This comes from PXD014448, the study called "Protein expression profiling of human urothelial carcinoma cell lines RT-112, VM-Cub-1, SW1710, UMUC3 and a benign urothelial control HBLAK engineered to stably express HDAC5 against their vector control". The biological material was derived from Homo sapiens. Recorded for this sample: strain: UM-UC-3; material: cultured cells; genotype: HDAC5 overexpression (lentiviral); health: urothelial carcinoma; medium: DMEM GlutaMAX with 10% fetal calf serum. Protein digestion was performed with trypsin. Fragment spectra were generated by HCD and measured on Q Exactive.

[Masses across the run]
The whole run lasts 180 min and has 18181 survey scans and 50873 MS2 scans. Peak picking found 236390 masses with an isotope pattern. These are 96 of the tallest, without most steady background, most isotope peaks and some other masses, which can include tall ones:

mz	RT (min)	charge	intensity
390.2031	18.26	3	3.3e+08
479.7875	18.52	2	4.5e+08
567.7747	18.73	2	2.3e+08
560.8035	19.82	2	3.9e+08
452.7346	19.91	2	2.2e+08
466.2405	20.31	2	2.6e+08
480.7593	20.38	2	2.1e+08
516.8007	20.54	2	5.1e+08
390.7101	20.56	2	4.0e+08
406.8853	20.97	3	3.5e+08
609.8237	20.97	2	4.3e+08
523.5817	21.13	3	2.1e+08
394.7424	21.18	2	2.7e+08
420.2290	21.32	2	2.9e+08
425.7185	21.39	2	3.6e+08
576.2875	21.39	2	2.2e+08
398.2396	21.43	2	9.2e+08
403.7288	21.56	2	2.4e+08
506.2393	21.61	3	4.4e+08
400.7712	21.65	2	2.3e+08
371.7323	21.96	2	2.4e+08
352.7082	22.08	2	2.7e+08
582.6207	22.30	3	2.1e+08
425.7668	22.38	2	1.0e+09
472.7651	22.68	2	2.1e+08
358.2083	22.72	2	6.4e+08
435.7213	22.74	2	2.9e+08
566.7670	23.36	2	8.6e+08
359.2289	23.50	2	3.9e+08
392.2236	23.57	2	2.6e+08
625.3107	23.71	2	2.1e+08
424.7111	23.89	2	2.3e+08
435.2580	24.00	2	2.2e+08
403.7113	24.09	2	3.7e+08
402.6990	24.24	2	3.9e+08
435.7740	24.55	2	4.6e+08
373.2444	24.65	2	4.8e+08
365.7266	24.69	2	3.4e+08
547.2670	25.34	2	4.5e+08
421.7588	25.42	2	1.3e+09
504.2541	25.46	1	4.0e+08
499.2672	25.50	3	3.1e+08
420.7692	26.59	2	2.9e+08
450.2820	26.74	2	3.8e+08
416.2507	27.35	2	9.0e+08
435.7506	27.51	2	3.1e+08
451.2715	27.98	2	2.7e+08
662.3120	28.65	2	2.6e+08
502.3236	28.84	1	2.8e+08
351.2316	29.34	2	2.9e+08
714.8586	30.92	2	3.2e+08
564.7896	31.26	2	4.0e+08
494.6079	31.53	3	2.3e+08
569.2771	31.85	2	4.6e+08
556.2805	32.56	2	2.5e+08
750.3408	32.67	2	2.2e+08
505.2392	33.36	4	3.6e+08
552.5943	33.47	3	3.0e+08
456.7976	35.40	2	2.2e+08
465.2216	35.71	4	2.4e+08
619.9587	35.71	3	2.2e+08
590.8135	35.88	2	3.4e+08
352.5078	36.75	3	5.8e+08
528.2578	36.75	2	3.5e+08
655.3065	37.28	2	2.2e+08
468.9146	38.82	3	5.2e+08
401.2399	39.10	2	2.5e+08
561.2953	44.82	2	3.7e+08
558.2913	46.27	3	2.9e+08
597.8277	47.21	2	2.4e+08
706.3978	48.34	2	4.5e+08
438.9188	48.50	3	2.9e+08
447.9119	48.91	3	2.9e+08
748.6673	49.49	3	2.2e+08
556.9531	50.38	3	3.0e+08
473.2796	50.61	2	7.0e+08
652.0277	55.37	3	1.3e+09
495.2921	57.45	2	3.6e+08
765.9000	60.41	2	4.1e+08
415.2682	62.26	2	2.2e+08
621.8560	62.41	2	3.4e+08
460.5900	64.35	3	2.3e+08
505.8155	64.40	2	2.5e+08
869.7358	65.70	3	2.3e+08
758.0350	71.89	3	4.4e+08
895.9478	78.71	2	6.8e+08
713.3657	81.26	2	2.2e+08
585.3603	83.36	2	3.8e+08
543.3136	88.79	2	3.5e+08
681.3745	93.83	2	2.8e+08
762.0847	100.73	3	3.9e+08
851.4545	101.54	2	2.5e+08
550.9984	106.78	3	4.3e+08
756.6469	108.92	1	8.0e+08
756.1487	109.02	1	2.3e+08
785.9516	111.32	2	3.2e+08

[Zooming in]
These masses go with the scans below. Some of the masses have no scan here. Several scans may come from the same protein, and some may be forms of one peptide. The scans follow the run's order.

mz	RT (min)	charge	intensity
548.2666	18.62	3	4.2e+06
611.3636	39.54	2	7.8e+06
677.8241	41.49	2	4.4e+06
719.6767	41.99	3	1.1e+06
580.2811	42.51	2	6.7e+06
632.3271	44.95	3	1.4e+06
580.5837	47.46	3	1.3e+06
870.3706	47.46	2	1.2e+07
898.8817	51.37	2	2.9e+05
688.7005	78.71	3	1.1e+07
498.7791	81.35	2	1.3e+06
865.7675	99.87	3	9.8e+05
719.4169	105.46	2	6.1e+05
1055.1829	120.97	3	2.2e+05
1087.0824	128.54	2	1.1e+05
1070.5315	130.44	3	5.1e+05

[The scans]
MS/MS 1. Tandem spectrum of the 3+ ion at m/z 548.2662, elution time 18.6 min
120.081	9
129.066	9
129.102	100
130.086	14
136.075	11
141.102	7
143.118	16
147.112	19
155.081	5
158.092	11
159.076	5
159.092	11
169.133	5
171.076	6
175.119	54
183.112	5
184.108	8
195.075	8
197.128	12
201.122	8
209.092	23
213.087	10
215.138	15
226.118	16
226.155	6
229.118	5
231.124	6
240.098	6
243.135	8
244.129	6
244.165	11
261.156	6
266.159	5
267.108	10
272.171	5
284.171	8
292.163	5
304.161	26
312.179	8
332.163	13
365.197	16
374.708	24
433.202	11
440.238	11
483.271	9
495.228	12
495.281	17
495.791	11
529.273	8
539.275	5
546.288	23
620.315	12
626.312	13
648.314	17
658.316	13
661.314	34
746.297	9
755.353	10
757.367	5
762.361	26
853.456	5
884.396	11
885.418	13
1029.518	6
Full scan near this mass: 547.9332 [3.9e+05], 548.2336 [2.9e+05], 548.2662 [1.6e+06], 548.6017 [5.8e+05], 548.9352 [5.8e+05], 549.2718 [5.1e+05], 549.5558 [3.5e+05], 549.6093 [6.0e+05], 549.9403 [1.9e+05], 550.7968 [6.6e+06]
Fragment ions:
147.112 → y1 +K
261.156 → y2 +N
244.129 → y4++ +PE
755.353 → y6 +HM
129.102 → y1-H2O
130.086 → y1-NH3
136.075 → imm(Y)
Leading candidate: ESALNLPYHMPENK [0.85]; or another sequence or form [0.15]
From: Claspin (CLSPN, Q9HAW4)
Likely also present: RKEDEVEEWQHR, 3+, precursor 547.60. Ions: y1 175.119, y2 312.179, y3 440.238, b4 529.273, y4 626.312, b5 658.316, y6 884.396

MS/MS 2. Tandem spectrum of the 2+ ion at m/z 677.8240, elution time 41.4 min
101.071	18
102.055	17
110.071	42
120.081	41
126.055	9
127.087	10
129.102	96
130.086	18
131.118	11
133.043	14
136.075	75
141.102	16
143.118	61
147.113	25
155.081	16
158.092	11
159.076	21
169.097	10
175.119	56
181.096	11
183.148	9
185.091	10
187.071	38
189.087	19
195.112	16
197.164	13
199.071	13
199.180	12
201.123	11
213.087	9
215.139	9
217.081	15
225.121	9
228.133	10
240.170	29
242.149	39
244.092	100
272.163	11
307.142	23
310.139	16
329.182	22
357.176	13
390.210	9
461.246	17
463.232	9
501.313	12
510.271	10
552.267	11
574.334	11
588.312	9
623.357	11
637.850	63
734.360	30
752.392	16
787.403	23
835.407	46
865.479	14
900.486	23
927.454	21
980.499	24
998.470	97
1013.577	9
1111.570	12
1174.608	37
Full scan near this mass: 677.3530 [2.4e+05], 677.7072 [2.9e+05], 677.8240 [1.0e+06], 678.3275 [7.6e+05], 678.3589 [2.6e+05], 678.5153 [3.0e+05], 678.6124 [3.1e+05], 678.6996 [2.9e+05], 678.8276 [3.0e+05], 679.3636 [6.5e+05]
Fragment ions:
175.119 → y1 +R
390.210 → y3 +TN
461.246 → y4 +A
574.334 → y5 +I
734.360 → y6 +C(+57.02)
835.407 → y7 +T
998.470 → y8 +Y
187.071 → b2 +DA
244.092 → b3 +G
357.176 → b4 +I
158.092 → y1-NH3
159.076 → a2
329.182 → a4
242.149 → internal AGI
133.043 → imm(C(cam))
136.075 → imm(Y)
Leading candidate: DAGIYTC(+57.02)IATNR [0.99]
From: Palladin (PALLD, Q8WX93)

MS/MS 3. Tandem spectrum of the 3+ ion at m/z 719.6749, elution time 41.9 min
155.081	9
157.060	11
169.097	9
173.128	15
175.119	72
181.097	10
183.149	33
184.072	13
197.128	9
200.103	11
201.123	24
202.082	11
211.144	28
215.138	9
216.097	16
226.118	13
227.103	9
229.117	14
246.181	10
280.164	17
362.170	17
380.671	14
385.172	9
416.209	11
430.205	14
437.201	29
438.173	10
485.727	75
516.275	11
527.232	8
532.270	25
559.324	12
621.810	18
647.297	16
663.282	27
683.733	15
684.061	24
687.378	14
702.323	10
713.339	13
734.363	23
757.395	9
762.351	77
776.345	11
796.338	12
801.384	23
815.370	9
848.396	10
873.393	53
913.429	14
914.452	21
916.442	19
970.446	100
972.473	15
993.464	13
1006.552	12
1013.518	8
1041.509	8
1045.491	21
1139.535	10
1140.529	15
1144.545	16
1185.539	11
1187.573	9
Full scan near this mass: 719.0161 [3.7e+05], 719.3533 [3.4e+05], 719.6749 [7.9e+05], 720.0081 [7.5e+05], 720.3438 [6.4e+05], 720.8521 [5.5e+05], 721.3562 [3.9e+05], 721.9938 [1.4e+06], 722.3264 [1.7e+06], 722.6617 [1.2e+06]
Fragment ions:
175.119 → y1 +R
532.270 → y4 +ELD
647.297 → y5 +D
776.345 → y6 +E
873.393 → y7 +P
437.201 → y7++
970.446 → y8 +P
485.727 → y8++
1185.539 → y10 +SQ
438.173 → b5
663.282 → b7 +PQ
762.351 → b8 +V
430.205 → b9++ +P
1187.573 → b12 +LSQ
1041.509 → b11-H2O
216.097 → a3
155.081 → internal GP
173.128 → internal LS-CO
183.149 → internal PL-CO
197.128 → internal VP
201.123 → internal LS
211.144 → internal PL
226.118 → internal PQ
227.103 → internal PE
229.117 → internal LD
Leading candidate: GGEHGPQVPLSQPPEDELDR [0.99]
From: Thyroid receptor-interacting protein 6 (TRIP6, Q15654)

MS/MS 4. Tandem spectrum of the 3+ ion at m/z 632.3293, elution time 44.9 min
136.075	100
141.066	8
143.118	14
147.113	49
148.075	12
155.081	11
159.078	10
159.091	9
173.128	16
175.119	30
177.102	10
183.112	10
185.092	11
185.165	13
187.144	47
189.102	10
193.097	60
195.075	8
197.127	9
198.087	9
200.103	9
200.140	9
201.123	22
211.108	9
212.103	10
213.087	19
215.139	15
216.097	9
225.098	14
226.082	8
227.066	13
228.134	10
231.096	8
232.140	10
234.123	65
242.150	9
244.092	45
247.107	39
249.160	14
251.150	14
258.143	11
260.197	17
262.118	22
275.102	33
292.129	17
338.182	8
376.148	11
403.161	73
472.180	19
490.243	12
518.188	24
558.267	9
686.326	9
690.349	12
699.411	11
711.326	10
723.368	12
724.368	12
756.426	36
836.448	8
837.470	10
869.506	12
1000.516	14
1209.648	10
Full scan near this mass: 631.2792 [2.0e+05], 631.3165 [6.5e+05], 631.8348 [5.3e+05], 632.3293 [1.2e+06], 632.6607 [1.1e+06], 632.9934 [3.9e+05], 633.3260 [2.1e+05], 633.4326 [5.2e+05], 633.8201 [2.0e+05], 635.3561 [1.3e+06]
Fragment ions:
147.113 → y1 +K
260.197 → y2 +L
1209.648 → y11
558.267 → b4
686.326 → b5 +Q
711.326 → b12++
136.075 → imm(Y)
Leading candidate: YSH(+57.02)LQPGDHLTDITLK [0.15]; or (+57.02)-YSHLQPGDHLTDITLK [0.15]; or another sequence or form [0.70]
From: Lysine--tRNA ligase (KARS1, Q15046), if the peptide is right

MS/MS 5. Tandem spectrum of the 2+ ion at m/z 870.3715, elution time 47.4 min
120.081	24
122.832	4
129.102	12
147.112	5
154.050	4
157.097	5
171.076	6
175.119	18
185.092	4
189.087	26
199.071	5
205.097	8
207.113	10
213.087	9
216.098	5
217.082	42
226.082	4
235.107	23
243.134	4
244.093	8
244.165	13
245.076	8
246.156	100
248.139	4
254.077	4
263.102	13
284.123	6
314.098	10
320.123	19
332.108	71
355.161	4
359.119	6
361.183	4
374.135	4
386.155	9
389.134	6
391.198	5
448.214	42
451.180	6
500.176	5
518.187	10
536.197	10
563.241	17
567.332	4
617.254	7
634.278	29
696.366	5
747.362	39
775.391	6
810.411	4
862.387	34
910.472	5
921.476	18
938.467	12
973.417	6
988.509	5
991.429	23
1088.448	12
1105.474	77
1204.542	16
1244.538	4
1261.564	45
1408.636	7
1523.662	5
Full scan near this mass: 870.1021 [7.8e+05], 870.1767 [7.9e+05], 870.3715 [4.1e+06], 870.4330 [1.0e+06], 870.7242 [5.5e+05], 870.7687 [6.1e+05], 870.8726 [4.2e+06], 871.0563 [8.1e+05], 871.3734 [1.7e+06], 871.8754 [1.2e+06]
Fragment ions:
175.119 → y1 +R
246.156 → y2 +A
361.183 → y3 +D
448.214 → y4 +S
563.241 → y5 +D
634.278 → y6 +A
747.362 → y7 +L
862.387 → y8 +D
991.429 → y9 +E
1105.474 → y10 +N
1204.542 → y11 +V
1261.564 → y12 +G
1408.636 → y13 +F
1523.662 → y14 +D
217.082 → b2 +SE
332.108 → b3 +D
536.197 → b5 +FG
973.417 → y9-H2O
1244.538 → y12-NH3
199.071 → b2-H2O
314.098 → b3-H2O
518.187 → b5-H2O
617.254 → b6-H2O
1088.448 → b10-H2O
189.087 → a2
129.102 → internal GV-CO
157.097 → internal GV
205.097 → internal FG
216.098 → internal NE-CO
226.082 → internal NE-H2O
235.107 → internal DF-CO
244.093 → internal NE
245.076 → internal ED
263.102 → internal DF
320.123 → internal DFG
359.119 → internal NED
120.081 → imm(F)
Leading candidate: SEDFGVNEDLADSDAR [0.99]
From: Annexin A1 (ANXA1, P04083)

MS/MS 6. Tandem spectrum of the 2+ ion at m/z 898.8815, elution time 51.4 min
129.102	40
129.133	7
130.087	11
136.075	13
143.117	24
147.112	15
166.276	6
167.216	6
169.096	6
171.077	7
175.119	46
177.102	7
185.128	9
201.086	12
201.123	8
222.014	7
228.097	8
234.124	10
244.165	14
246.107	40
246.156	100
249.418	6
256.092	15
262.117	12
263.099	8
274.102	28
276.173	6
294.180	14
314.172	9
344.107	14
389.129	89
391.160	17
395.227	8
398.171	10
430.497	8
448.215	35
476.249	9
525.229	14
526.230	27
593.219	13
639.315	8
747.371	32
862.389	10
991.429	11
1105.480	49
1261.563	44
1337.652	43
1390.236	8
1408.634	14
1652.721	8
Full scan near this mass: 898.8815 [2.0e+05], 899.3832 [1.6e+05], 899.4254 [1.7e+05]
Against scan 5, this peptide measures about 57.02 Da heavier. The peaks in common include that scan's y1, y2, y4, y8, y9, y10, y12 and y13. Moved by the same mass: scan 5's b2 to 274.102, b3 to 389.129, b5 to 593.219.
Fragment ions:
175.119 → y1 +R
246.156 → y2 +A
448.215 → y4 +SD
862.389 → y8
991.429 → y9 +E
1105.480 → y10 +N
1261.563 → y12 +GV
1408.634 → y13 +F
274.102 → b2 +(+57.02)-SE
389.129 → b3 +D
593.219 → b5 +FG
256.092 → b2-H2O
246.107 → a2
185.128 → internal LA
Leading candidate: (+57.02)-SEDFGVNEDLADSDAR [0.75]; or another sequence or form [0.25]
From: Annexin A1 (ANXA1, P04083), if the peptide is right

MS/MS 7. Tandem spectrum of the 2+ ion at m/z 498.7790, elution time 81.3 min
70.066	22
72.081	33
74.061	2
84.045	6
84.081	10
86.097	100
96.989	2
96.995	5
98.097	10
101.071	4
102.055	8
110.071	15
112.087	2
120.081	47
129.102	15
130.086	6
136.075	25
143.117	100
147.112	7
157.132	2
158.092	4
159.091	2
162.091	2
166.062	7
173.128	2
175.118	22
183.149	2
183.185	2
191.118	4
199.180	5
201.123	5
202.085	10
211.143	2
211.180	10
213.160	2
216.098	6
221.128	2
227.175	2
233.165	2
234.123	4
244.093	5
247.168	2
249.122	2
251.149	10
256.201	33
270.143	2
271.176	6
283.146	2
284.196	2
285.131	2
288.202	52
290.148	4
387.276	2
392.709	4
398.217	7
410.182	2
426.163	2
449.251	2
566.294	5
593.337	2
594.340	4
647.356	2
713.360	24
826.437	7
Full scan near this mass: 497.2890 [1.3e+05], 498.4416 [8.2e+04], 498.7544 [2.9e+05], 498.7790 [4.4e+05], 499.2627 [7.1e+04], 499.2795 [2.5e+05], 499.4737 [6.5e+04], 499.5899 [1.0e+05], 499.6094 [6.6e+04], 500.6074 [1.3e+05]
Fragment ions:
175.118 → y1 +R
288.202 → y2 +L
566.294 → y4 +YD
713.360 → y5 +F
826.437 → y6 +I
284.196 → b2 +(+57.02)-LI
158.092 → y1-NH3
271.176 → y2-NH3
143.117 → a1
256.201 → a2
426.163 → internal FYD
86.097 → imm(L/I)
112.087 → imm(R-NH3)
120.081 → imm(F)
136.075 → imm(Y)
Leading candidate: (+57.02)-LIFYDLR [0.85]; or another sequence or form [0.15]
From: Lysine--tRNA ligase (KARS1, Q15046) (or a close relative)

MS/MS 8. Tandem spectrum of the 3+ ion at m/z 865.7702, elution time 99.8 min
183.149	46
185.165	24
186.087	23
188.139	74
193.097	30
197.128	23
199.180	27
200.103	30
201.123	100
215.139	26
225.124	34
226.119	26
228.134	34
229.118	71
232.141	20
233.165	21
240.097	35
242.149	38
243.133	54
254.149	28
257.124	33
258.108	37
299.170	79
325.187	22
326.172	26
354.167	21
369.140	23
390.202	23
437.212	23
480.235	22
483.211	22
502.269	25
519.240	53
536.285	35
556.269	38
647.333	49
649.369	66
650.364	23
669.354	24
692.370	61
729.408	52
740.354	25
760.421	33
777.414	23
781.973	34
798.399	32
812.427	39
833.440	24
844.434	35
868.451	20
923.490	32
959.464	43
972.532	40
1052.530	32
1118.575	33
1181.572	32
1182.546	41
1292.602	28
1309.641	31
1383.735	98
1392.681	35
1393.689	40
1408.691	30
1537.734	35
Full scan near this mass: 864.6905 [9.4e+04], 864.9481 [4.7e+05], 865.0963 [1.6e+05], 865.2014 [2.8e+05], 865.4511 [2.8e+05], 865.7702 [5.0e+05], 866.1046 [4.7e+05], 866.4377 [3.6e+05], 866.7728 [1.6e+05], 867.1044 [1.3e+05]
Fragment ions:
519.240 → y4
647.333 → y5 +K
760.421 → y6 +I
923.490 → y7 +Y
1052.530 → y8 +E
1181.572 → y9 +E
1309.641 → y10 +Q
1408.691 → y11 +V
1537.734 → y12 +E
299.170 → b2 +(+57.02)-LQ
556.269 → b4 +QE
669.354 → b5 +L
798.399 → b6 +E
1292.602 → y10-NH3
390.202 → internal LEF
Leading candidate: (+57.02)-LQQELEFLEVQEEYIKDEQK [0.45]; or LQQE(+57.02)LEFLEVQEEYIKDEQK [0.15]; or another sequence or form [0.40]
From: 26S proteasome regulatory subunit 6B (PSMC4, P43686), if the peptide is right

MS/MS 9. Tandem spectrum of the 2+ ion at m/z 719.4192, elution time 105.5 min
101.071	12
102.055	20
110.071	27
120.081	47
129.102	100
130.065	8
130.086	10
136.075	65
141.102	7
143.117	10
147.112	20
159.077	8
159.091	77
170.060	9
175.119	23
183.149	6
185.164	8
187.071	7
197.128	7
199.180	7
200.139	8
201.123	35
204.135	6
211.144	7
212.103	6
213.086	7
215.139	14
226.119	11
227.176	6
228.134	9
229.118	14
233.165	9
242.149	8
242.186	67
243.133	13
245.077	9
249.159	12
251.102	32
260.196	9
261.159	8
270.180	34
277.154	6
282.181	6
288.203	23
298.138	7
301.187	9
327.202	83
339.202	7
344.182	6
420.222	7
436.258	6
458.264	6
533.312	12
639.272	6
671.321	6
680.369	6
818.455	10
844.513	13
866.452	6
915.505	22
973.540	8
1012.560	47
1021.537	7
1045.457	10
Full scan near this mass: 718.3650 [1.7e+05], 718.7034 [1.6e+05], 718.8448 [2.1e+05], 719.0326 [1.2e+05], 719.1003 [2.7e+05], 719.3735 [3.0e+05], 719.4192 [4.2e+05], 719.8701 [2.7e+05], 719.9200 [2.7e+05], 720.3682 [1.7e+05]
Fragment ions:
147.112 → y1 +K
818.455 → y6
915.505 → y7 +P
1012.560 → y8 +P
270.180 → b2 +(+57.02)-VL
327.202 → b3 +G
130.086 → y1-NH3
129.102 → a1
242.186 → a2
197.128 → internal VP
226.119 → internal PQ
233.165 → internal IF-CO
242.149 → internal QI
261.159 → internal IF
339.202 → internal PQI
420.222 → internal PPPQ
436.258 → internal PPQI
101.071 → imm(Q)
120.081 → imm(F)
159.091 → imm(W)
Leading candidate: (+57.02)-VLGVPPPQIFWK [0.70]; or another sequence or form [0.30]
From: Palladin (PALLD, Q8WX93), if the peptide is right

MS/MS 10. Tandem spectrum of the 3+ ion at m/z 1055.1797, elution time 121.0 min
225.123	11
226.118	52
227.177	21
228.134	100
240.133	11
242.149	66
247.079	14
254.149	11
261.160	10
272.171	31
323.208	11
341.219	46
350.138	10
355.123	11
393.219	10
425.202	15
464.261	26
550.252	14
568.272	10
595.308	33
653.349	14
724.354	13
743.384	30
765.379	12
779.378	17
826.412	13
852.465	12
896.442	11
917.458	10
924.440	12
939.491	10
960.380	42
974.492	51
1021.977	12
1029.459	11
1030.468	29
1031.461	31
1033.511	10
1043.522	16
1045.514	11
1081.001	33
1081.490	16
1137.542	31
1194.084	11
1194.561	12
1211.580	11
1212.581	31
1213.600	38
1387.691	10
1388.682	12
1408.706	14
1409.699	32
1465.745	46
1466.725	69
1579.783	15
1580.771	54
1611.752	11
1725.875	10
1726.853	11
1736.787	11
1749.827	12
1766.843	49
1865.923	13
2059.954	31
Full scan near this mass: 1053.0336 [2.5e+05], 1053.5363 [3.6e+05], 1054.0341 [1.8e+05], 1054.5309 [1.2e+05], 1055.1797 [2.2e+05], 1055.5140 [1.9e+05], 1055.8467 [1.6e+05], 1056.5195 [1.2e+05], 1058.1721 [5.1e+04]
Fragment ions:
425.202 → y3 +YDK
595.308 → y5 +GL
724.354 → y6 +E
924.440 → y14++
2059.954 → y16 +PD
1030.468 → y16++
1081.001 → y17++ +T
1137.542 → y18++ +I
1194.084 → y19++ +L
228.134 → b2 +IN
341.219 → b3 +L
1021.977 → y16-NH3++
323.208 → b3-H2O
1033.511 → b17-H2O++
1211.580 → b20-H2O++
350.138 → internal SDF
Leading candidate: INLSSDFLITPDFYWDRENLEGLYDK [0.90]
From: Required for meiotic nuclear division protein 1 homolog (RMND1, Q9NWS8)

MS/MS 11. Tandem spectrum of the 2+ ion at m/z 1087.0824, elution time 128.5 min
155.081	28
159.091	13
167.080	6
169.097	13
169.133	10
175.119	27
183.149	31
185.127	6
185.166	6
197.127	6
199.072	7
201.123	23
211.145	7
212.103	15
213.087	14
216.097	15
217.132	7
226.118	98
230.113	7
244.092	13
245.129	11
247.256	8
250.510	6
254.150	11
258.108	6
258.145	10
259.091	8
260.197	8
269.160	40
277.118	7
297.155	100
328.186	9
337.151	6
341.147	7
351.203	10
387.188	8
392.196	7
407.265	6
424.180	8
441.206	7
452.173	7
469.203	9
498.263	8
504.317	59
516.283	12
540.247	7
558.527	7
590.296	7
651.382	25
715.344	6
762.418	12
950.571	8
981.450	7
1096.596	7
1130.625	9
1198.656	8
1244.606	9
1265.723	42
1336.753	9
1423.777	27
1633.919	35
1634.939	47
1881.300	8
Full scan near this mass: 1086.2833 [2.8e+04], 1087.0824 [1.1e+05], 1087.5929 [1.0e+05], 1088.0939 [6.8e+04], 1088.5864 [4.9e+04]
Fragment ions:
260.197 → y2 +LK
407.265 → y3 +F
504.317 → y4 +P
651.382 → y5 +F
950.571 → y8 +SLV
1265.723 → y11 +PAF
1336.753 → y12 +A
1423.777 → y13 +S
1633.919 → y15 +PL
244.092 → b2 +(+57.02)-GE
341.147 → b3 +P
469.203 → b5 +GA
540.247 → b6 +A
216.097 → a2
441.206 → a5
226.118 → internal PGA
297.155 → internal PGAA
392.196 → internal FPF
516.283 → internal PAFSL
Leading candidate: (+57.02)-GEPGAAPLSAPAFSLVFPFLK [0.70]; or another sequence or form [0.30]
From: Stalled ribosome sensor GCN1 (GCN1, Q92616), if the peptide is right

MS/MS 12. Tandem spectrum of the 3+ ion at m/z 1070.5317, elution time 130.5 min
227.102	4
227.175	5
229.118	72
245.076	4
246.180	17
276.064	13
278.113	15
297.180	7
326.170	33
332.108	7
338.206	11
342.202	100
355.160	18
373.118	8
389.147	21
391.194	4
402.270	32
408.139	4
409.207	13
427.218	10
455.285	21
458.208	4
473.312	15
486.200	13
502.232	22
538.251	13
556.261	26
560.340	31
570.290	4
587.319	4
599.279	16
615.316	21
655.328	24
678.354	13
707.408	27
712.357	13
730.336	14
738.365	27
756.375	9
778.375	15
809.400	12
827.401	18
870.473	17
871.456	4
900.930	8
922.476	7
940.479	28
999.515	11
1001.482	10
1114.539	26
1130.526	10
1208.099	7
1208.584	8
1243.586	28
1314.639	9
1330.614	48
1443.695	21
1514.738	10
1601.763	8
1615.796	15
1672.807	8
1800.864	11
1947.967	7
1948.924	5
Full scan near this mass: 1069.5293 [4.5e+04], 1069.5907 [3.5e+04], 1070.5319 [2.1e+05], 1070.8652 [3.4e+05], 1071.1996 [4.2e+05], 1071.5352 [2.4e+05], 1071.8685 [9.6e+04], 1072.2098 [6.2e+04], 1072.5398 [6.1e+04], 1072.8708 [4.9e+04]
Fragment ions:
246.180 → y2 +VK
402.270 → y4 +GV
473.312 → y5 +A
560.340 → y6 +S
707.408 → y7 +F
870.473 → y8 +Y
999.515 → y9 +E
1114.539 → y10 +D
1243.586 → y11 +E
1330.614 → y12 +S
1443.695 → y13 +L
1514.738 → y14 +A
1615.796 → y15 +T
229.118 → b2 +DI
342.202 → b3 +L
455.285 → b4 +L
615.316 → b5 +C(+57.02)
730.336 → b6 +D
827.401 → b7 +P
940.479 → b8 +I
922.476 → b8-H2O
587.319 → a5
227.175 → internal IL
245.076 → internal ED
276.064 → internal C(+57.02)D
326.170 → internal DPI
332.108 → internal SED
373.118 → internal C(+57.02)DP
389.147 → internal LC(+57.02)D
408.139 → internal DEY
427.218 → internal PLDT
486.200 → internal LC(+57.02)DP
502.232 → internal LLC(+57.02)D
556.261 → internal PLDTE
655.328 → internal PLDTEV
Leading candidate: DILLC(+57.02)DPIPLDTEVTALSEDEYFSAGVVK [0.99]
From: TP53-binding protein 1 (TP53BP1, Q12888)

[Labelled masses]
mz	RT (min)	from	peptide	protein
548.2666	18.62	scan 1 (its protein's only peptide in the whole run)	ESALNLPYHMPENK	CLSPN (rests on one peptide)
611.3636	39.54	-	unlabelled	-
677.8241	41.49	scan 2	DAGIYTC(+57.02)IATNR	PALLD
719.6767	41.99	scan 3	GGEHGPQVPLSQPPEDELDR	TRIP6
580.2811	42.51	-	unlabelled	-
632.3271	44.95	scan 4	YSH(+57.02)LQPGDHLTDITLK (only a guess)	KARS1, if the peptide is right
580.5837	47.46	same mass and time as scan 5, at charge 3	SEDFGVNEDLADSDAR	ANXA1
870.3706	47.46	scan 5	SEDFGVNEDLADSDAR	ANXA1
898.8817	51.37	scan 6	(+57.02)-SEDFGVNEDLADSDAR (uncertain)	ANXA1, if the peptide is right
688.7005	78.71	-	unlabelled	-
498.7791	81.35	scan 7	(+57.02)-LIFYDLR	KARS1 (or a close relative)
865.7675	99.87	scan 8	(+57.02)-LQQELEFLEVQEEYIKDEQK (only a guess)	PSMC4, if the peptide is right
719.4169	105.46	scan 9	(+57.02)-VLGVPPPQIFWK (uncertain)	PALLD, if the peptide is right
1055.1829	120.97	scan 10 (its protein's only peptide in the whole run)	INLSSDFLITPDFYWDRENLEGLYDK	RMND1 (rests on one peptide)
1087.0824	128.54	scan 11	(+57.02)-GEPGAAPLSAPAFSLVFPFLK (uncertain)	GCN1, if the peptide is right
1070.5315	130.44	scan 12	DILLC(+57.02)DPIPLDTEVTALSEDEYFSAGVVK	TP53BP1